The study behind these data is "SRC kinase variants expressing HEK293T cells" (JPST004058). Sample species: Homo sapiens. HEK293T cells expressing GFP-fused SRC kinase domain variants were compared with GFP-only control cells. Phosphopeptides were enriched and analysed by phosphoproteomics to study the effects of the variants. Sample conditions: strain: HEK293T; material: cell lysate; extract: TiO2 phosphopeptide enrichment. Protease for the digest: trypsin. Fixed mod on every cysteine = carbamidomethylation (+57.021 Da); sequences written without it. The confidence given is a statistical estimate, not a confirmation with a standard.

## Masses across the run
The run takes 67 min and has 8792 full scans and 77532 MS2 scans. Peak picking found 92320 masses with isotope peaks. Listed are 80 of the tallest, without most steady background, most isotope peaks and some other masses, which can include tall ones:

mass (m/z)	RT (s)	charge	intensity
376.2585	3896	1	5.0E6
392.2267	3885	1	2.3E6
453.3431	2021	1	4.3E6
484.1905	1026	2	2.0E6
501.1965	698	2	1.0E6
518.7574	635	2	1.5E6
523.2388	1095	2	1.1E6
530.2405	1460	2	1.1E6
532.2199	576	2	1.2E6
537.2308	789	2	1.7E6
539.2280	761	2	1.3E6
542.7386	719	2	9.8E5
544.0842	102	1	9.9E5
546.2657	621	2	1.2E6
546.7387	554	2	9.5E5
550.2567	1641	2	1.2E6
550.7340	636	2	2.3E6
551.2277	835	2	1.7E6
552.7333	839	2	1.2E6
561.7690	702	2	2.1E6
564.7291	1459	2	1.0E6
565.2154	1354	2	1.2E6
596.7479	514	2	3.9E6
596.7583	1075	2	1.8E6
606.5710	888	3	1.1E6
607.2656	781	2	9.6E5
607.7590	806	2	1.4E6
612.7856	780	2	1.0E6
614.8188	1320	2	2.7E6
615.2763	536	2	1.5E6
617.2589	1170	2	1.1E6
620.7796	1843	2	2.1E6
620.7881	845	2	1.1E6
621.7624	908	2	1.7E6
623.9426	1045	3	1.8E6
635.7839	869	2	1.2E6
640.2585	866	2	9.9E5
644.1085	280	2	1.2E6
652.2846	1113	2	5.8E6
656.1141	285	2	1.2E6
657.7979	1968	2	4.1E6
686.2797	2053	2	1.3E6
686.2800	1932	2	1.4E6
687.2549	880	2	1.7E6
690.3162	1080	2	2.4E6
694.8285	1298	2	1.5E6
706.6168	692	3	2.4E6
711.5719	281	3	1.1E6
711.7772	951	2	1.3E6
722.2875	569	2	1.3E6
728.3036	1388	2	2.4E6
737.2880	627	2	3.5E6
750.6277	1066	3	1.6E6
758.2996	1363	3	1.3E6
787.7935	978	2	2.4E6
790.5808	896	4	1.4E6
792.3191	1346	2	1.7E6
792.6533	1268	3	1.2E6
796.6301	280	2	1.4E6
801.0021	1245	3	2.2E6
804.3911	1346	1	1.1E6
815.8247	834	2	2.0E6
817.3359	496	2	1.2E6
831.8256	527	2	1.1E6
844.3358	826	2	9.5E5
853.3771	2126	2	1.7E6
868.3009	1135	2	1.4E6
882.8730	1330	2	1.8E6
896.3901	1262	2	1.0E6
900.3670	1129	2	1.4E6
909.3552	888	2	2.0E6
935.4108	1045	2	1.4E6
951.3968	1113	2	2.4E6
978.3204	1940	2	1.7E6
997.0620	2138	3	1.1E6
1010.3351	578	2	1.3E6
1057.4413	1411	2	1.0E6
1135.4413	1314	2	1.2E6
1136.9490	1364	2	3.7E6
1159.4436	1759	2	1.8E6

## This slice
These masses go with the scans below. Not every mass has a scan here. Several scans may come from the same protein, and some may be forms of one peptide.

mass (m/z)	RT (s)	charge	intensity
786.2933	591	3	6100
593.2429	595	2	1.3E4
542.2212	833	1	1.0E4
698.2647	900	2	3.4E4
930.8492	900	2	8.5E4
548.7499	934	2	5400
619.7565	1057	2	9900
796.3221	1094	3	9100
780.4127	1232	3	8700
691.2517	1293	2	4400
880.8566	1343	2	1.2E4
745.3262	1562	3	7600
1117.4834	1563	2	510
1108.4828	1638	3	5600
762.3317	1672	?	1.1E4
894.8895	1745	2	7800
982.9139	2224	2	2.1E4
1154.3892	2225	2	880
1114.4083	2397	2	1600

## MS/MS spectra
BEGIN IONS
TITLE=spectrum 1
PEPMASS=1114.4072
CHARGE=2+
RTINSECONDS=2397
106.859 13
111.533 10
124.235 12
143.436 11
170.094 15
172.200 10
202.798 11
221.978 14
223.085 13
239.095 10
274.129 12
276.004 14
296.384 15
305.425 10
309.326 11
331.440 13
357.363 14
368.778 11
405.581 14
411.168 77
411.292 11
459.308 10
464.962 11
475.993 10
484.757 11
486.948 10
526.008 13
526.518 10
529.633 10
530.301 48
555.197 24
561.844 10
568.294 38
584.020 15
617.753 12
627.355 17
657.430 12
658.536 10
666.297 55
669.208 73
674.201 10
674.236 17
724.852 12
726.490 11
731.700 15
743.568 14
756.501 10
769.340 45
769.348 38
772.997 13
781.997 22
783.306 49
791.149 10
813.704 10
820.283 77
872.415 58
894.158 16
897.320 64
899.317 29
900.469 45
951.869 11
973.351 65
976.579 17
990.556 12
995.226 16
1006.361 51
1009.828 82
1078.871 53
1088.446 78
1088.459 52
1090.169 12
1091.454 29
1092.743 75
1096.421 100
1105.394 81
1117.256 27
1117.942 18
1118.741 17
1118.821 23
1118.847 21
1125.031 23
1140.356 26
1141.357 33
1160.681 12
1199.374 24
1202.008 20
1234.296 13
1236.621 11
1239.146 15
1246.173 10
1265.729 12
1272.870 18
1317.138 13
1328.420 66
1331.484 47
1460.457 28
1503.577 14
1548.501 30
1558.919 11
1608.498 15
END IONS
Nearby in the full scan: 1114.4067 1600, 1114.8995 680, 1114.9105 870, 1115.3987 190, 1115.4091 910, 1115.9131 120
Annotation: 769.348 (y7) | 1088.446 (y10 +GMM) | 1331.484 (y11 +Y[+79.9663]) | 669.208 (b6) | 897.320 (b8 +LD) | 1140.356 (b9 +Y[+79.9663]) | 1328.420 (b11 +GM) | 1105.394 (prec-H2O++) | 1141.357 (b9 iso1)
Sequences that fit:
1) SMGYDDLDY[+79.9663]GMMSDYGTAR (prob. 90%)

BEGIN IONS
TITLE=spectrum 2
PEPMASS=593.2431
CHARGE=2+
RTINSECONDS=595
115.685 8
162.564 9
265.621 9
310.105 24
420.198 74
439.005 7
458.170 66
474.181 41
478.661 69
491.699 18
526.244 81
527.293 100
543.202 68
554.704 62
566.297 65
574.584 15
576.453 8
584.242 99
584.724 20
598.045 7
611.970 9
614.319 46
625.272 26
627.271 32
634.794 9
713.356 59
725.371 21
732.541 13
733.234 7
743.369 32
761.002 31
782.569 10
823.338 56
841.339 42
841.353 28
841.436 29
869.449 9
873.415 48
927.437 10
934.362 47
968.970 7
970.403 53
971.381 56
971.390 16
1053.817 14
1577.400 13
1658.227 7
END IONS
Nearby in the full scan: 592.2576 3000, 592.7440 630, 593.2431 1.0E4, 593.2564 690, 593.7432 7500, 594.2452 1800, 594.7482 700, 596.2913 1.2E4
Annotation: 625.272 (y5) | 841.339 (y7 +ES) | 970.403 (y8 +E) | 474.181 (b4) | 527.293 (y5-H3PO4) | 614.319 (y6-H3PO4) | 743.369 (y7-H3PO4) | 823.338 (y7-H2O) | 543.202 (b5-H2O) | 584.242 (prec-H2O++) | 584.724 (prec-NH3++)
Sequences that fit:
1) NTEESSS[+79.9663]PVR (prob. 65%)
2) NTEESS[+79.9663]SPVR (prob. 25%)
These differ only in where the modification sits.

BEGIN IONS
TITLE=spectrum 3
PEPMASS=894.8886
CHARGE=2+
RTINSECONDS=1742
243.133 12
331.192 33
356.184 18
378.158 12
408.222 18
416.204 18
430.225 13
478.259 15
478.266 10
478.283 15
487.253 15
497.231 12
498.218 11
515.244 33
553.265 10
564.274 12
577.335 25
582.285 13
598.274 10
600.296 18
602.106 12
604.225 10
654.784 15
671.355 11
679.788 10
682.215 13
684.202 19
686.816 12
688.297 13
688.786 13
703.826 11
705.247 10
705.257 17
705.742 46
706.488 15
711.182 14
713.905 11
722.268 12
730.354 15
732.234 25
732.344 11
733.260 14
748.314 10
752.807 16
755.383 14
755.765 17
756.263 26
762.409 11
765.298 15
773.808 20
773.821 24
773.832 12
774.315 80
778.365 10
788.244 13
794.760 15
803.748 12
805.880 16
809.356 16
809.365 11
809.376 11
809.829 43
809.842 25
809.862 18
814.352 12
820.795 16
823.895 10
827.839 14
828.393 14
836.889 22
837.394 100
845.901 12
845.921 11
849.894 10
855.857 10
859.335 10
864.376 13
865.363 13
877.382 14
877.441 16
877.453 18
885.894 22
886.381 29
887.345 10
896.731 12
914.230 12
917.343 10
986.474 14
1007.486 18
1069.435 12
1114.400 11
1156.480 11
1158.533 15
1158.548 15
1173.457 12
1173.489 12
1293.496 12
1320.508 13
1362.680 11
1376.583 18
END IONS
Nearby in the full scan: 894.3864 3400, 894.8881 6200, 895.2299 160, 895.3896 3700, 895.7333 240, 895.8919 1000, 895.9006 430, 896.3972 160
Annotation: 331.192 (y3 +SPK) | 478.266 (y4 +F) | 577.335 (y5 +V) | 762.409 (y7 +GQ) | 877.441 (y8 +D) | 1173.489 (y10 +S[+79.9663]E) | 688.297 (y12++ +TT) | 752.807 (y13++ +E) | 809.356 (y14++ +I) | 515.244 (b5) | 430.225 (y8-H2O++) | 679.788 (y12-NH3++) | 703.826 (y13-H3PO4++) | 497.231 (b5-H2O) | 498.218 (b5-NH3) | 598.274 (b6-H2O) | 814.352 (b8-H3PO4) | 1293.496 (b12-H2O) | 487.253 (a5) | 845.901 (prec-H3PO4++) | 885.894 (prec-H2O++) | 886.381 (prec-NH3++)
Sequences that fit:
1) GNIETTS[+79.9663]EDGQVFSPK (prob. 90%)
2) GNIETT[+79.9663]SEDGQVFSPK (prob. 10%)
These differ only in where the modification sits.

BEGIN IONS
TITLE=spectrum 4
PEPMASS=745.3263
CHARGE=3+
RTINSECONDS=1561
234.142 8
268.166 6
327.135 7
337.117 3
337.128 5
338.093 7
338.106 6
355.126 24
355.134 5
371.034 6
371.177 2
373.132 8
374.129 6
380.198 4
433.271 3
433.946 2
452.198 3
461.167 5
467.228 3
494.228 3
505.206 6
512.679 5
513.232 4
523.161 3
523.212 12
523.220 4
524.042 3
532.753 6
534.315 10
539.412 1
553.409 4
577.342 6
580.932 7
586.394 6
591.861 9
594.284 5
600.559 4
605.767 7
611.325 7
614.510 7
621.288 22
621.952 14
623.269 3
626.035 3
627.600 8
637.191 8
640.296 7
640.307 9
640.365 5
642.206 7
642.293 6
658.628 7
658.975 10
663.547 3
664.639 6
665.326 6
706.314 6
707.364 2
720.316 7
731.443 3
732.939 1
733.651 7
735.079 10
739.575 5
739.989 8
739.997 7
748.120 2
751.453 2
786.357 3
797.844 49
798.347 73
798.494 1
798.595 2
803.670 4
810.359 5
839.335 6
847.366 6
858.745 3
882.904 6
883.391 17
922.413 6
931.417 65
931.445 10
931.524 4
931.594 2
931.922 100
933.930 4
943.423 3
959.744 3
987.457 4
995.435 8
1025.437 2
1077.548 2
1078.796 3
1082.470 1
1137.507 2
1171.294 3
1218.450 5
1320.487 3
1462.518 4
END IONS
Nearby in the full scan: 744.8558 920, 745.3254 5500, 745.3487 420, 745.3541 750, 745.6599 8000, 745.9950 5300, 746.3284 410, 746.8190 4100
Annotation: 433.271 (y4) | 1025.437 (y8) | 1082.470 (y9 +G) | 605.767 (y10++ +Q) | 797.844 (y14++) | 847.366 (y15++ +V) | 882.904 (y16++ +A) | 931.417 (y17++ +P) | 621.288 (y17+++) | 995.435 (y18++ +Q) | 373.132 (b3 +EDQ) | 640.296 (b6 +PAV) | 922.413 (y17-H2O++) | 355.126 (b3-H2O) | 523.212 (b5-H2O) | 623.269 (b6-NH3) | 720.316 (b7-NH3) | 268.166 (PAV internal) | 513.232 (PGETQ internal) | 798.347 (y14++ iso1)
Sequences that fit:
1) EDQPAVPGETQGDSY[+79.9663]FTGKK (prob. 85%)

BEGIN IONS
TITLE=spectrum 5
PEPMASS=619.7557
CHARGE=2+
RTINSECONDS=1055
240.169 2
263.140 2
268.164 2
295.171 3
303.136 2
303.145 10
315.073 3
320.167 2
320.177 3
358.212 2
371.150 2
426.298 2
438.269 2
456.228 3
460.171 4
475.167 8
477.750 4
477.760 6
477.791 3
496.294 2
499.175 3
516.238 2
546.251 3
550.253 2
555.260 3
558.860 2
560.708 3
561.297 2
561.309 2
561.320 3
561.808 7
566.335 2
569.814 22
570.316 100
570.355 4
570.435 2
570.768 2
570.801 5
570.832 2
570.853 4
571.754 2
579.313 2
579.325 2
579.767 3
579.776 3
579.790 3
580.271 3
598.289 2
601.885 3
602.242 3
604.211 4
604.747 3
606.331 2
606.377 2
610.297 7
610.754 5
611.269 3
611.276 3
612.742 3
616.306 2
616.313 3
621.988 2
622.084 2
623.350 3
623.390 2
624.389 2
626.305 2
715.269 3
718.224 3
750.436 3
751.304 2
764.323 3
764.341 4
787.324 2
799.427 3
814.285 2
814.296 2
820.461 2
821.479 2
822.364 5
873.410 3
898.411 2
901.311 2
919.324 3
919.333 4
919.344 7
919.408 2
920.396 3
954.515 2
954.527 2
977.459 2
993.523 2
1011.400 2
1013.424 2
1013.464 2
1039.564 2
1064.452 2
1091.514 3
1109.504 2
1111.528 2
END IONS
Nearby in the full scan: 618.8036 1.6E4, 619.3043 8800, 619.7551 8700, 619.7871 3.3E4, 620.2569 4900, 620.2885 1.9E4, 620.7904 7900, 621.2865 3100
Annotation: 475.167 (y3 +GY[+79.9663]R) | 604.211 (y4 +E) | 919.333 (y7 +PSM) | 460.171 (y7++) | 320.167 (b2 +YR) | 764.341 (b6) | 718.224 (y5-NH3) | 303.145 (b2-NH3) | 570.768 (prec-H3PO4++) | 610.754 (prec-H2O++)
Sequences that fit:
1) YRPSMEGY[+79.9663]R (prob. 90%)

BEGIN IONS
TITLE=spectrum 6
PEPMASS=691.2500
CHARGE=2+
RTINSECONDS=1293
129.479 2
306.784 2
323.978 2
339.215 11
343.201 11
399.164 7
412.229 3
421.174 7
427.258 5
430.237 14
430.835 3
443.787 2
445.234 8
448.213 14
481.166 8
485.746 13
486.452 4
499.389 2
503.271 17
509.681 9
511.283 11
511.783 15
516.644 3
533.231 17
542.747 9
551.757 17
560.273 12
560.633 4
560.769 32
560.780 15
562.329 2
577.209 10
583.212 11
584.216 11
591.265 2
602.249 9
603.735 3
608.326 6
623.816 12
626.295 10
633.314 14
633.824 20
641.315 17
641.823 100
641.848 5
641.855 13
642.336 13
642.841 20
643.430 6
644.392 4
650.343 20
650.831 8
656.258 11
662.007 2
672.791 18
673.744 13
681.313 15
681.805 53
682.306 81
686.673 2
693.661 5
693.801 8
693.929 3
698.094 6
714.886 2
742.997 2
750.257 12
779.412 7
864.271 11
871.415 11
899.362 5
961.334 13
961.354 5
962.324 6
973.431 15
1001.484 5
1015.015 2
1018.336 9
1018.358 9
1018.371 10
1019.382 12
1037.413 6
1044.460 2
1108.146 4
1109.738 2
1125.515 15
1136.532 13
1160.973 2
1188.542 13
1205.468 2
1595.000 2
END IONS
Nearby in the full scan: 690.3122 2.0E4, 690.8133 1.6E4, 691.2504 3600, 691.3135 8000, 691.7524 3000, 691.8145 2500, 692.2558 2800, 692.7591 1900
Annotation: 864.271 (y6) | 961.334 (y7 +P) | 481.166 (y7++) | 1018.358 (y8 +G) | 509.681 (y8++) | 583.212 (y9++ +F) | 421.174 (b4)
Sequences that fit:
1) TDFGPDDDTY[+79.9663]R (prob. 90%)

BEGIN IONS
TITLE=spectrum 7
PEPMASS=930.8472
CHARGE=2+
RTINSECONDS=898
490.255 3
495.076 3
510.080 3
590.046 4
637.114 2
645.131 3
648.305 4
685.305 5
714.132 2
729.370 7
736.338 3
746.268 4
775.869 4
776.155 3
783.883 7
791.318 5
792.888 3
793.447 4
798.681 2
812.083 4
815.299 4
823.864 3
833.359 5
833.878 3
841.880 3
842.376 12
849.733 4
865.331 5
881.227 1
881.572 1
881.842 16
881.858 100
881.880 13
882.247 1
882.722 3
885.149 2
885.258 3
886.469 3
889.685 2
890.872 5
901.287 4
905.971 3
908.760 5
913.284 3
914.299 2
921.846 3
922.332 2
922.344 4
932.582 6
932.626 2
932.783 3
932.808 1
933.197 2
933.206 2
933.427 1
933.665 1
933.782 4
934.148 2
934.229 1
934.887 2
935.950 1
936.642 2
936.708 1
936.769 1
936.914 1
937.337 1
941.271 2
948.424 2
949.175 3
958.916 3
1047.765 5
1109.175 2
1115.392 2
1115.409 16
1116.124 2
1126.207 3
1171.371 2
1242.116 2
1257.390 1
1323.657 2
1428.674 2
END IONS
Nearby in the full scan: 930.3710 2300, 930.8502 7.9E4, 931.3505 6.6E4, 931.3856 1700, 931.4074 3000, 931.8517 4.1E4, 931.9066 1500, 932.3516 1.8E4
Annotation: 746.268 (y6) | 913.284 (y7 +S[+79.9663]) | 948.424 (b9) | 1115.409 (b10 +S[+79.9663]) | 648.305 (y6-H3PO4) | 815.299 (y7-H3PO4) | 881.858 (prec-H3PO4++) | 921.846 (prec-H2O++) | 922.332 (prec-NH3++) | 922.344 (prec-H2O++ iso1)
Sequences that fit:
1) CQTSASLEAS[+79.9663]QLTMSS[+79.9663] (prob. 15%)
2) CQTSASLEAS[+79.9663]QLTMS[+79.9663]S (prob. 15%)
3) CQTSASLEAS[+79.9663]QLT[+79.9663]MSS (prob. 5%)
4) CQTSAS[+79.9663]LEASQLTMSS[+79.9663] (prob. 5%)
These differ only in where the modification sits.

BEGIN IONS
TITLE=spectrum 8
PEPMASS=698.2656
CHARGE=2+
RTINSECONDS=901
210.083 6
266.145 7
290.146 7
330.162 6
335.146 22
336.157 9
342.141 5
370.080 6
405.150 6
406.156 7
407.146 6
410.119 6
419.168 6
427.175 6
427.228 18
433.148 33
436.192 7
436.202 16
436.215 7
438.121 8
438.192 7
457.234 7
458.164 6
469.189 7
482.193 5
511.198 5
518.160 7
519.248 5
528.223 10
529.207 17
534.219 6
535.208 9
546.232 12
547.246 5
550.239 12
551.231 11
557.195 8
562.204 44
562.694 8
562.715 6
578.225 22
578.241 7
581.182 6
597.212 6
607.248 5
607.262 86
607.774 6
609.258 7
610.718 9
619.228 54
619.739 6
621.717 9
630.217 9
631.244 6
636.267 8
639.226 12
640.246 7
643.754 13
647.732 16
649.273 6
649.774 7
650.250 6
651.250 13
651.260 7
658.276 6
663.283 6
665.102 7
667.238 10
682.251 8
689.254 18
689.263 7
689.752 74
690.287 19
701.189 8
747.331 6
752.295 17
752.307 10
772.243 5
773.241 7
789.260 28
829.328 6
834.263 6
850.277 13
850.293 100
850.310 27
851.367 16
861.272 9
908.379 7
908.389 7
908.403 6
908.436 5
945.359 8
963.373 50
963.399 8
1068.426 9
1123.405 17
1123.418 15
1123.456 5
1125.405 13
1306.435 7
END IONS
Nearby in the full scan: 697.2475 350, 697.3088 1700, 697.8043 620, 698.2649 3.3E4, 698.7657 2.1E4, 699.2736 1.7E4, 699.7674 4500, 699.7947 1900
Annotation: 335.146 (y2 +CR) | 436.192 (y3 +T) | 550.239 (y4 +N) | 607.262 (y5 +G) | 850.293 (y6 +Y[+79.9663]) | 963.373 (y7 +L) | 482.193 (y7++) | 1123.405 (y8 +C) | 562.204 (y8++) | 619.228 (y9++ +N) | 647.732 (y10++ +G) | 433.148 (b4) | 546.232 (b5 +L) | 789.260 (b6 +Y[+79.9663]) | 419.168 (y3-NH3) | 945.359 (y7-H2O) | 610.718 (y9-NH3++) | 639.226 (y10-NH3++) | 528.223 (b5-H2O) | 529.207 (b5-NH3) | 772.243 (b6-NH3) | 649.273 (prec-H3PO4++) | 689.254 (prec-H2O++) | 689.752 (prec-NH3++) | 649.774 (prec-H3PO4++ iso1)
Sequences that fit:
1) TGNCLY[+79.9663]GNTCR (prob. 99%)

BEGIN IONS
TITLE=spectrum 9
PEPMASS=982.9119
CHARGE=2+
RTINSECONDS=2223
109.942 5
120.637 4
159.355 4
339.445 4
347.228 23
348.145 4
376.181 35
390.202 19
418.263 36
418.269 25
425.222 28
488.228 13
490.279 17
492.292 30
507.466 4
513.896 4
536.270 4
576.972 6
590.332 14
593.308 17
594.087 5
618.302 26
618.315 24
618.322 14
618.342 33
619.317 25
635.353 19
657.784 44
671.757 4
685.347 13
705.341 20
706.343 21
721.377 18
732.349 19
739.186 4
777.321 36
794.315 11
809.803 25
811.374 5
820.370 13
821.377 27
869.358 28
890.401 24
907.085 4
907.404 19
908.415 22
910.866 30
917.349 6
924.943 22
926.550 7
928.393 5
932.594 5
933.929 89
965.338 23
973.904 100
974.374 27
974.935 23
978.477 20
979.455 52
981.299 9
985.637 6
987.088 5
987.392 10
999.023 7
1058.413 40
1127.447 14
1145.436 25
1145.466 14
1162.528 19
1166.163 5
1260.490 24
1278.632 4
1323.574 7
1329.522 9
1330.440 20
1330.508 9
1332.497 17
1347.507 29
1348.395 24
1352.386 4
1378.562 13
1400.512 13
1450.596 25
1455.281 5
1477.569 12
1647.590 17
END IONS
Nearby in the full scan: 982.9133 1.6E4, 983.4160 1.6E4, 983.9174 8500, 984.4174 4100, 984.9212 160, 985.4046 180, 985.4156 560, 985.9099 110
Annotation: 347.228 (y3 +LSK) | 418.263 (y4 +A) | 1058.413 (y9) | 1145.466 (y10 +S) | 1260.490 (y11 +D) | 1347.507 (y12 +S) | 376.181 (b3 +LDF) | 618.315 (b5 +IE) | 705.341 (b6 +S) | 820.370 (b7 +D) | 907.404 (b8 +S) | 1127.447 (y10-H2O) | 1329.522 (y12-H2O) | 1330.508 (y12-NH3) | 1378.562 (y13-H3PO4) | 917.349 (y16-H2O++) | 1400.512 (b12-H2O) | 933.929 (prec-H3PO4++) | 973.904 (prec-H2O++) | 390.202 (FIE internal) | 908.415 (b8 iso1)
Sequences that fit:
1) LDFIESDSPCS[+79.9663]SEALSK (prob. 50%)
2) LDFIESDSPCSS[+79.9663]EALSK (prob. 45%)
These differ only in where the modification sits.

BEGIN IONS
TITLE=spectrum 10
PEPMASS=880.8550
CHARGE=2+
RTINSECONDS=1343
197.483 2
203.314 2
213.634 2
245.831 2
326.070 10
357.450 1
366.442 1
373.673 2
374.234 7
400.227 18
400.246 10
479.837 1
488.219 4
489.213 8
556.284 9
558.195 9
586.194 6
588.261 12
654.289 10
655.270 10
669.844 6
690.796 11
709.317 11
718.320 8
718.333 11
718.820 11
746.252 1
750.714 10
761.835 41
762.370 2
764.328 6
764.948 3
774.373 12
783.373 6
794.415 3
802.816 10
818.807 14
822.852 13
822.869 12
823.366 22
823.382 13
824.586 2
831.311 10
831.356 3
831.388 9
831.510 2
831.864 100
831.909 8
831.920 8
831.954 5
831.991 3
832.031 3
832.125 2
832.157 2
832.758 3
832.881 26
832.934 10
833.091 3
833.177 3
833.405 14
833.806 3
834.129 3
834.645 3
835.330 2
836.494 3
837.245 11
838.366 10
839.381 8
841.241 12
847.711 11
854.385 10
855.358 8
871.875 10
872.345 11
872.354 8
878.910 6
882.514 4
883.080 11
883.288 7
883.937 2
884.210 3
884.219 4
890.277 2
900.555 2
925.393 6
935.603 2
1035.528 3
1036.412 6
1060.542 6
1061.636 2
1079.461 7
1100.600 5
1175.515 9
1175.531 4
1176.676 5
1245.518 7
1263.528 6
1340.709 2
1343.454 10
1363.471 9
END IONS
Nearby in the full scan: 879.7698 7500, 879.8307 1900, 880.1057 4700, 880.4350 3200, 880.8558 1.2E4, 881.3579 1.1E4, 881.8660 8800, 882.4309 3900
Annotation: 400.227 (y3 +PQR) | 854.385 (y7) | 1175.515 (y10 +PSH) | 588.261 (y10++) | 718.320 (y12++ +PY) | 761.835 (y13++ +S) | 326.070 (b3 +S[+79.9663]AS) | 586.194 (b5 +PY) | 556.284 (y5-H3PO4) | 709.317 (y12-H2O++) | 488.219 (b5-H3PO4) | 1343.454 (b12-H2O) | 558.195 (a5) | 831.864 (prec-H3PO4++) | 872.345 (prec-NH3++) | 718.820 (y12++ iso1)
Sequences that fit:
1) S[+79.9663]ASPYPSHSLSS[+79.9663]PQR (prob. 70%)
2) S[+79.9663]ASPYPSHSLS[+79.9663]SPQR (prob. 15%)
These differ only in where the modification sits.

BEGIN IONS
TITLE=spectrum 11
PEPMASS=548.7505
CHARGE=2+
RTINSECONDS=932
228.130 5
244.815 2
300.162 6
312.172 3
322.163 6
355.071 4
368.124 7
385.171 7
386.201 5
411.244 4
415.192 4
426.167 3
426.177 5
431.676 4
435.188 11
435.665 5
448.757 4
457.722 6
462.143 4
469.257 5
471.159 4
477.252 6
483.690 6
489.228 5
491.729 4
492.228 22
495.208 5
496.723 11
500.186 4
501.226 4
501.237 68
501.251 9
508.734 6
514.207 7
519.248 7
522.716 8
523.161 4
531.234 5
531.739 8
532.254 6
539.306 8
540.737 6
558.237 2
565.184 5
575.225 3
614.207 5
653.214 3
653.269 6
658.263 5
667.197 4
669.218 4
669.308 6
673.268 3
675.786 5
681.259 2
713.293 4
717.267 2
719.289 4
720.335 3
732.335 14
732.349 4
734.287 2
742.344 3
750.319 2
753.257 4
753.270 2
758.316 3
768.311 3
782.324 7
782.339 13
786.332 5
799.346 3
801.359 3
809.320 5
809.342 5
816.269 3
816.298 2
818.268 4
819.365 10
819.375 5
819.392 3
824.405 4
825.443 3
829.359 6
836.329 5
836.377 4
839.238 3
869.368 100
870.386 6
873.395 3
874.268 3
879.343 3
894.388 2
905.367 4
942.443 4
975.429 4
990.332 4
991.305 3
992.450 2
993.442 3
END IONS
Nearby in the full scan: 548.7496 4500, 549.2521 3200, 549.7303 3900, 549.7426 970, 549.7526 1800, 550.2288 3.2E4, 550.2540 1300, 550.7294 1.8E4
Annotation: 312.172 (y2 +HR) | 411.244 (y3 +V) | 539.306 (y4 +Q) | 782.339 (y5 +Y[+79.9663]) | 869.368 (y6 +S) | 435.188 (y6++) | 491.729 (y7++ +L) | 228.130 (b2 +NL) | 426.177 (y6-H2O++) | 669.218 (b5-NH3) | 768.311 (b6-NH3) | 905.367 (b7-NH3)
Sequences that fit:
1) NLSY[+79.9663]QVHR (prob. 99%)

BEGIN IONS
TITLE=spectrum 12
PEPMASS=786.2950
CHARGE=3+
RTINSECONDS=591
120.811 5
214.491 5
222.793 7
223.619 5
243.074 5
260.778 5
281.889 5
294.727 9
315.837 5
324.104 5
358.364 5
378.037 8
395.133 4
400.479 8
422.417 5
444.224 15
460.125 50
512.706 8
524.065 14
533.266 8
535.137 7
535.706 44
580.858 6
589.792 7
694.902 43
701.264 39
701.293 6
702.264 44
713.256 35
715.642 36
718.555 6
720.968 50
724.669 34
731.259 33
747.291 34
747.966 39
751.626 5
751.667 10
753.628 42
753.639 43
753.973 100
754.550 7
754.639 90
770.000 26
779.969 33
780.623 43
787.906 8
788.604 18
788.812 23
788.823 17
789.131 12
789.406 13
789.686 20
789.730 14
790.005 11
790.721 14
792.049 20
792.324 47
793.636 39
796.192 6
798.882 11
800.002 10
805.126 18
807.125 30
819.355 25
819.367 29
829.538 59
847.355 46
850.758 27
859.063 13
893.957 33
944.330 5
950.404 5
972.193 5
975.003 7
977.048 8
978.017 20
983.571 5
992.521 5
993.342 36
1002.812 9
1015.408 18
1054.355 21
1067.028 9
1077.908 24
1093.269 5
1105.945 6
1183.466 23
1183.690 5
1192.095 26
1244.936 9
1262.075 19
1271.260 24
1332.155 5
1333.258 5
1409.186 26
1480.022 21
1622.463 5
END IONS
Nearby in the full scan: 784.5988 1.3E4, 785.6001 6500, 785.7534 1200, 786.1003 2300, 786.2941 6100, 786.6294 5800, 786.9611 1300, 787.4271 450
Annotation: 223.619 (y4++) | 533.266 (y5 +S) | 701.264 (y12++) | 993.342 (y18++) | 713.256 (b6) | 753.639 (prec-H3PO4+++) | 780.623 (prec-NH3+++) | 753.973 (prec-H3PO4+++ iso1)
Sequences that fit:
1) RQSS[+79.9663]SSAGDS[+79.9663]DGEREDSAAER (prob. 30%)
2) RQS[+79.9663]SSSAGDS[+79.9663]DGEREDSAAER (prob. 25%)
3) RQSSSS[+79.9663]AGDS[+79.9663]DGEREDSAAER (prob. 20%)
4) RQSSS[+79.9663]SAGDS[+79.9663]DGEREDSAAER (prob. 10%)
These differ only in where the modification sits.

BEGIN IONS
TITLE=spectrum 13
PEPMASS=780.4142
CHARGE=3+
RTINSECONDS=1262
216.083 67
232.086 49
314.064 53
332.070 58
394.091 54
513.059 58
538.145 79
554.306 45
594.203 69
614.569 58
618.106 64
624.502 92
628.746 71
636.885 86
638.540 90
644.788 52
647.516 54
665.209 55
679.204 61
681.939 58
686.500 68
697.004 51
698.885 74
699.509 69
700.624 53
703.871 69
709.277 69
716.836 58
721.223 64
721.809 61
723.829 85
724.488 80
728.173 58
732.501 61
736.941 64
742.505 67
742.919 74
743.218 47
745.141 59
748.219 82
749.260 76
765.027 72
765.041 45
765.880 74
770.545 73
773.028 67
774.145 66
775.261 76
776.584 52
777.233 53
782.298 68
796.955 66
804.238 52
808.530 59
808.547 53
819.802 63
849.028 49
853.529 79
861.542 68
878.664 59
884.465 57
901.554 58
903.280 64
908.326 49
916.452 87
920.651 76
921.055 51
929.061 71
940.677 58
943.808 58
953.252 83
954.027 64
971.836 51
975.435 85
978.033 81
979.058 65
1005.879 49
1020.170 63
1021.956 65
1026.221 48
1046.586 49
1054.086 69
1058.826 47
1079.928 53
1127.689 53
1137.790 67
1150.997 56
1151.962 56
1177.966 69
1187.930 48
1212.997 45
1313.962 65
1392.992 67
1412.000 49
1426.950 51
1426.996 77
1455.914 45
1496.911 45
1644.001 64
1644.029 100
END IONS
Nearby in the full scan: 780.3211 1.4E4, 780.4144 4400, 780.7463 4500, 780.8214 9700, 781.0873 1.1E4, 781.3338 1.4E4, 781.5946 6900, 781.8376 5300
Annotation: nothing assigned
Sequences that fit: unassigned

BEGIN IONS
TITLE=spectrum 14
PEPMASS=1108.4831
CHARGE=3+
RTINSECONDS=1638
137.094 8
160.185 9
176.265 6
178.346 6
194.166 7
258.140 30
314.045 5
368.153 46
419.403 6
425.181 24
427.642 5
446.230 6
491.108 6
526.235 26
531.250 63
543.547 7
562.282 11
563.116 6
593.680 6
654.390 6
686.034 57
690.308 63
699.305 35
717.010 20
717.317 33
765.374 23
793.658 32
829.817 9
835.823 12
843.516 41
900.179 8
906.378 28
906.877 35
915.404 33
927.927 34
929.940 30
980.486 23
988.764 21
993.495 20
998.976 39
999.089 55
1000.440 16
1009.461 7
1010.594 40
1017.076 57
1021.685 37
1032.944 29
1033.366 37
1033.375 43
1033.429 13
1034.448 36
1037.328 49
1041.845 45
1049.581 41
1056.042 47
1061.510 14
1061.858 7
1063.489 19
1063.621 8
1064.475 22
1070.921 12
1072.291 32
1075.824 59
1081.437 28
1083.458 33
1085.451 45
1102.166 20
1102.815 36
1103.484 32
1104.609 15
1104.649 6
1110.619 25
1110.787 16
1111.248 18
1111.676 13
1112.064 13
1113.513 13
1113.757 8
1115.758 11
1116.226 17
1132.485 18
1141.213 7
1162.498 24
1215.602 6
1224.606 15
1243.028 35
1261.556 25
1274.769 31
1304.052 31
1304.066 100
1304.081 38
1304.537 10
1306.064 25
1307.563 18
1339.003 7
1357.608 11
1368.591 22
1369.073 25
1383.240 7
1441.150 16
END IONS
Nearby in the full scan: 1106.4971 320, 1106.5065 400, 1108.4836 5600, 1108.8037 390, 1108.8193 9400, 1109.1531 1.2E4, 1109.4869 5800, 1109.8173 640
Annotation: 531.250 (y9++) | 906.378 (y17++) | 1032.944 (y20++ +PGV) | 1083.458 (y21++ +T) | 1162.498 (y23++ +SA) | 1304.066 (y26++ +PDA) | 717.317 (b6) | 1000.440 (b9 +PDA) | 258.140 (y2-NH3) | 1113.513 (y23-H3PO4++) | 699.305 (b6-H2O) | 1075.824 (prec-H3PO4+++) | 1102.815 (prec-NH3+++) | 906.877 (y17++ iso1)
Sequences that fit:
1) SIVECQPDASATPGVGTADS[+79.9663]PAAPTDSRDDQK (prob. 50%)
2) SIVECQPDASATPGVGTADSPAAPTDS[+79.9663]RDDQK (prob. 5%)
These differ only in where the modification sits.

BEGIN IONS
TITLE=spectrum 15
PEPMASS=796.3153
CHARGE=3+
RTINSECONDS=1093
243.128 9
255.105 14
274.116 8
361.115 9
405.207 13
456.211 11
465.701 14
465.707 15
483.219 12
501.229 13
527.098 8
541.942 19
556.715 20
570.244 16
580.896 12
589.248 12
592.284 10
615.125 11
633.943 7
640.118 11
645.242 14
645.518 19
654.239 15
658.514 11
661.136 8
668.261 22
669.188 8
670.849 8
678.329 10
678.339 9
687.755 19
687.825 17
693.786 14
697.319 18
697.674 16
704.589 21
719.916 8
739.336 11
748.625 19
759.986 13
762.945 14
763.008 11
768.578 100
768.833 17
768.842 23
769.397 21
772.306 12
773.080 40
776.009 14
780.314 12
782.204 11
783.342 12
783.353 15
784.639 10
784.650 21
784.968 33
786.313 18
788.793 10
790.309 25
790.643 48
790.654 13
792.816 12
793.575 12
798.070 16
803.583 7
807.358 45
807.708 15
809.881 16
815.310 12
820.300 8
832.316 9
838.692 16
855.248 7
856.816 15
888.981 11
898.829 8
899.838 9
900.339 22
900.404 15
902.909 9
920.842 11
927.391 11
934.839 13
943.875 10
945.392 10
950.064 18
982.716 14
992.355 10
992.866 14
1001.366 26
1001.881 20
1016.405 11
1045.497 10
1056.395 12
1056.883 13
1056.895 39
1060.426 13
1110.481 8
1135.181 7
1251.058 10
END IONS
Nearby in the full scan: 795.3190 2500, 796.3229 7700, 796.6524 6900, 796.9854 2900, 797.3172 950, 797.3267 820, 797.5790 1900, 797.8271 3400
Annotation: 405.207 (y3 +ETR) | 678.329 (y5 +SW) | 465.707 (y7++ +HD) | 687.755 (y10++ +SNY[+79.9663]) | 900.339 (y14++) | 943.875 (y15++ +S) | 1001.366 (y16++ +D) | 501.229 (b5) | 898.829 (b16++) | 1056.395 (b18++ +WE) | 934.839 (y15-H2O++) | 992.355 (y16-H2O++) | 992.866 (y16-NH3++) | 255.105 (b3-H2O) | 483.219 (b5-H2O) | 570.244 (b6-H2O) | 788.793 (b14-H2O++) | 790.309 (prec-H2O+++) | 790.643 (prec-NH3+++)
Sequences that fit:
1) GSQIDSHSSNSNY[+79.9663]HDSWETR (prob. 85%)

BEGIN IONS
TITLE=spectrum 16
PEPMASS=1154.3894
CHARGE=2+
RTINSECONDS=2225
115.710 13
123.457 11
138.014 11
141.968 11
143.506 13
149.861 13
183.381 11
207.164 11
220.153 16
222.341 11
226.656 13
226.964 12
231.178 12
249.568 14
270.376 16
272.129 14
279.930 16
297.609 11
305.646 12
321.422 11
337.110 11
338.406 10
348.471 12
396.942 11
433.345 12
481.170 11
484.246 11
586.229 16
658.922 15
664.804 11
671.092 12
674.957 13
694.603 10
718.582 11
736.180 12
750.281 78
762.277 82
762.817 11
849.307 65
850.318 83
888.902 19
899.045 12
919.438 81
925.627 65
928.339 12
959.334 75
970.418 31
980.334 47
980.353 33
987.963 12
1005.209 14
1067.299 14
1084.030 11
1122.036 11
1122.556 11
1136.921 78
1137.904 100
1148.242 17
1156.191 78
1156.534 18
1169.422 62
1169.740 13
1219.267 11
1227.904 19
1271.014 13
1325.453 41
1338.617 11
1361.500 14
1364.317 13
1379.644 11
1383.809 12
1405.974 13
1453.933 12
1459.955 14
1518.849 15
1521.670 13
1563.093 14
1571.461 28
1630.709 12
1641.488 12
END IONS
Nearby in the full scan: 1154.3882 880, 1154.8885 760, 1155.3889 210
Annotation: 762.277 (y6) | 849.307 (y7 +S) | 980.353 (y8 +M)
Sequences that fit:
1) SMGYDDLDY[+79.9663]GMMSDY[+79.9663]GTAR (prob. 25%)
2) S[+79.9663]MGYDDLDYGMMSDY[+79.9663]GTAR (prob. 15%)
3) SMGY[+79.9663]DDLDYGMMSDY[+79.9663]GTAR (prob. 15%)
These differ only in where the modification sits.

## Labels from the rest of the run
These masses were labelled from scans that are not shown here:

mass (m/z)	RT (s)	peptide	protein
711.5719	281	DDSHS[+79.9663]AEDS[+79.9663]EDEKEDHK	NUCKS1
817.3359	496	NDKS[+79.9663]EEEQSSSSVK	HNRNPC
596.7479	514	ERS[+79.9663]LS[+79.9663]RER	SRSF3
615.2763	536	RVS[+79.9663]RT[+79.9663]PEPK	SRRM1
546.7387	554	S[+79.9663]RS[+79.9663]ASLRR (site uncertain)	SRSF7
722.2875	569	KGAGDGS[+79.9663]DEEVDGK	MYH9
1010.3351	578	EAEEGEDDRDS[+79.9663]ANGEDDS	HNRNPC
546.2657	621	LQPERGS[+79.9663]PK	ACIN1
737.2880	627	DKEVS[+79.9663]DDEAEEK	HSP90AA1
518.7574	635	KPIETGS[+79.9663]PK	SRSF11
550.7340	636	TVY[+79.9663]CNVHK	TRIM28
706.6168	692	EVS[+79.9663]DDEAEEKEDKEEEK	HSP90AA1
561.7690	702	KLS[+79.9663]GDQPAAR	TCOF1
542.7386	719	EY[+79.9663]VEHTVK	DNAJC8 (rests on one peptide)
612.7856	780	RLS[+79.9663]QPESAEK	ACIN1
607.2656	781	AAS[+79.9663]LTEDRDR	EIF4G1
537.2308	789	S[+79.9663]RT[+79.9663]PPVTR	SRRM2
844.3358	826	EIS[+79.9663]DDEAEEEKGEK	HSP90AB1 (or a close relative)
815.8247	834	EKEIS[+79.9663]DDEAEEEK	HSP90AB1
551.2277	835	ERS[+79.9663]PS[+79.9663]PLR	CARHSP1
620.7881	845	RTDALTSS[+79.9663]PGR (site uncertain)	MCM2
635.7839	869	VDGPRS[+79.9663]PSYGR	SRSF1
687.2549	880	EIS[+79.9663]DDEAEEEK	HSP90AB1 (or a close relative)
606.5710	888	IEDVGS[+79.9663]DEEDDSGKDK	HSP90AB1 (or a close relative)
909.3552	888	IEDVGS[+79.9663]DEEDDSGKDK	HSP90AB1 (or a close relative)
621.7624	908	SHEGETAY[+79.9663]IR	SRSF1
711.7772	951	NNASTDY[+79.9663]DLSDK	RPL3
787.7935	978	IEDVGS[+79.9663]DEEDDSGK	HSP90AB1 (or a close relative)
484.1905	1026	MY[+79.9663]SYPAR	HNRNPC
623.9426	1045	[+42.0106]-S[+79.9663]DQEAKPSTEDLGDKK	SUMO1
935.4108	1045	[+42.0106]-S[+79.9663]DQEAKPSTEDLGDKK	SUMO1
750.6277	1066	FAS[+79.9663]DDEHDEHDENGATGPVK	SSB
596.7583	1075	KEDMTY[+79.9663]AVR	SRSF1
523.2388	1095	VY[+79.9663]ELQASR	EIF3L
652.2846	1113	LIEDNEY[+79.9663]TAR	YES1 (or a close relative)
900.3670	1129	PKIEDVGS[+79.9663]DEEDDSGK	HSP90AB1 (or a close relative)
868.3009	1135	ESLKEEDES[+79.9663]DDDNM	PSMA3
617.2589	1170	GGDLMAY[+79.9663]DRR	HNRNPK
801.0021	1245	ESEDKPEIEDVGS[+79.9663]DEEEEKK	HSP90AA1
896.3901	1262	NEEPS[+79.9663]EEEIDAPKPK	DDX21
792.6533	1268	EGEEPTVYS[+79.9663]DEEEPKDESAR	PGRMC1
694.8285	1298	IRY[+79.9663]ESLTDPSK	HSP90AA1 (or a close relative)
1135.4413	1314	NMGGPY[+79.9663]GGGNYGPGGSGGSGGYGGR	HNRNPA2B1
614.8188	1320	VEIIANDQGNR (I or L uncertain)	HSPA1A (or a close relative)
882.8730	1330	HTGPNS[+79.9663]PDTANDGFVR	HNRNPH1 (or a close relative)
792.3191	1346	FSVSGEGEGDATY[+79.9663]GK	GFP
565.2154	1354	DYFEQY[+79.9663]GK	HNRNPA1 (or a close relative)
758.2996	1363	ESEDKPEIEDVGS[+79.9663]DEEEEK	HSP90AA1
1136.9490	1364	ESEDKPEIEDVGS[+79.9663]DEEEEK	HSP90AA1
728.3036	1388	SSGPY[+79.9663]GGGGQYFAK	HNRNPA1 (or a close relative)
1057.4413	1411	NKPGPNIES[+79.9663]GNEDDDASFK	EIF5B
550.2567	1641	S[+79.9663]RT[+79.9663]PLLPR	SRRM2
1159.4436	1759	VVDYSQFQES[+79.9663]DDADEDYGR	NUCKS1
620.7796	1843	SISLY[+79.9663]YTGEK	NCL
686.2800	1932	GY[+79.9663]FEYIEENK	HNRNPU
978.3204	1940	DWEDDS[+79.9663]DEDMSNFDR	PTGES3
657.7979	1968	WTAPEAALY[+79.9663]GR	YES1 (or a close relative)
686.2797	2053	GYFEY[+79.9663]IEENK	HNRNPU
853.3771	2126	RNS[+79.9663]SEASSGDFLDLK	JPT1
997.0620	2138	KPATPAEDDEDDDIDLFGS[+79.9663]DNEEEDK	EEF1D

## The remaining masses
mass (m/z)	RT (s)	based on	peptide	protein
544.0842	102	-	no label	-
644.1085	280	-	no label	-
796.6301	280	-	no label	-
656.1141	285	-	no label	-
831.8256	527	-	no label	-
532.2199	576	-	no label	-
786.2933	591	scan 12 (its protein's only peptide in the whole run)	RQSS[+79.9663]SSAGDS[+79.9663]DGEREDSAAER (site uncertain)	NAA38 (rests on one peptide)
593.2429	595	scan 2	NTEESSS[+79.9663]PVR (site uncertain)	ZC3H13
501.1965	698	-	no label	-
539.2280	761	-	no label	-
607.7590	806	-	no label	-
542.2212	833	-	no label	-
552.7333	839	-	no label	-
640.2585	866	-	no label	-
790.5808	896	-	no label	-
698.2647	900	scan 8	TGNCLY[+79.9663]GNTCR	ZC3H13
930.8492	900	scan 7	CQTSASLEAS[+79.9663]QLTMSS[+79.9663] (only a guess)	ALKBH6, if the peptide is right
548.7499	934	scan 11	NLSY[+79.9663]QVHR	CTNND1
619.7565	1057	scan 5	YRPSMEGY[+79.9663]R	CTNND1
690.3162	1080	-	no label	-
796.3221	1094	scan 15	GSQIDSHSSNSNY[+79.9663]HDSWETR	ZC3H13
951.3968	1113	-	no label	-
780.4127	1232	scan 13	no label	-
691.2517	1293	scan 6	TDFGPDDDTY[+79.9663]R	ZBTB11
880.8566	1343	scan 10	S[+79.9663]ASPYPSHSLSS[+79.9663]PQR (uncertain)	ZC3H13, if the peptide is right
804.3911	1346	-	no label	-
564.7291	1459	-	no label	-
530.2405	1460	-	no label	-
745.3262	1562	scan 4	EDQPAVPGETQGDSY[+79.9663]FTGKK	WDR3
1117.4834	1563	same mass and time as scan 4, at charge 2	EDQPAVPGETQGDSY[+79.9663]FTGKK	WDR3
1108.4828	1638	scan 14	SIVECQPDASATPGVGTADS[+79.9663]PAAPTDSRDDQK (uncertain)	TICRR, if the peptide is right
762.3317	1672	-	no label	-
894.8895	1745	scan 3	GNIETTS[+79.9663]EDGQVFSPK (site uncertain)	ZC3H13
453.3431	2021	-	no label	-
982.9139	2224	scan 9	LDFIESDSPCS[+79.9663]SEALSK (site uncertain)	EIF4G3
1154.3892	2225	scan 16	SMGYDDLDY[+79.9663]GMMSDY[+79.9663]GTAR (only a guess)	CTNND1, if the peptide is right
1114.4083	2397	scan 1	SMGYDDLDY[+79.9663]GMMSDYGTAR	CTNND1
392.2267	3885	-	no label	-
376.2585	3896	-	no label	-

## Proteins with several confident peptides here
- Scans 1, 5 and 11: 3 peptides of Catenin delta-1 (CTNND1, O60716). These scans cover residues 241-249, 288-306 and 585-592 of its 968 residues. Scan 16 may belong here too.
- Scans 2, 3, 8 and 15: 4 peptides of Zinc finger CCCH domain-containing protein 13 (ZC3H13, Q5T200). These scans cover residues 48-58, 104-113, 580-599 and 980-995 of its 1668 residues. Scan 10 may belong here too.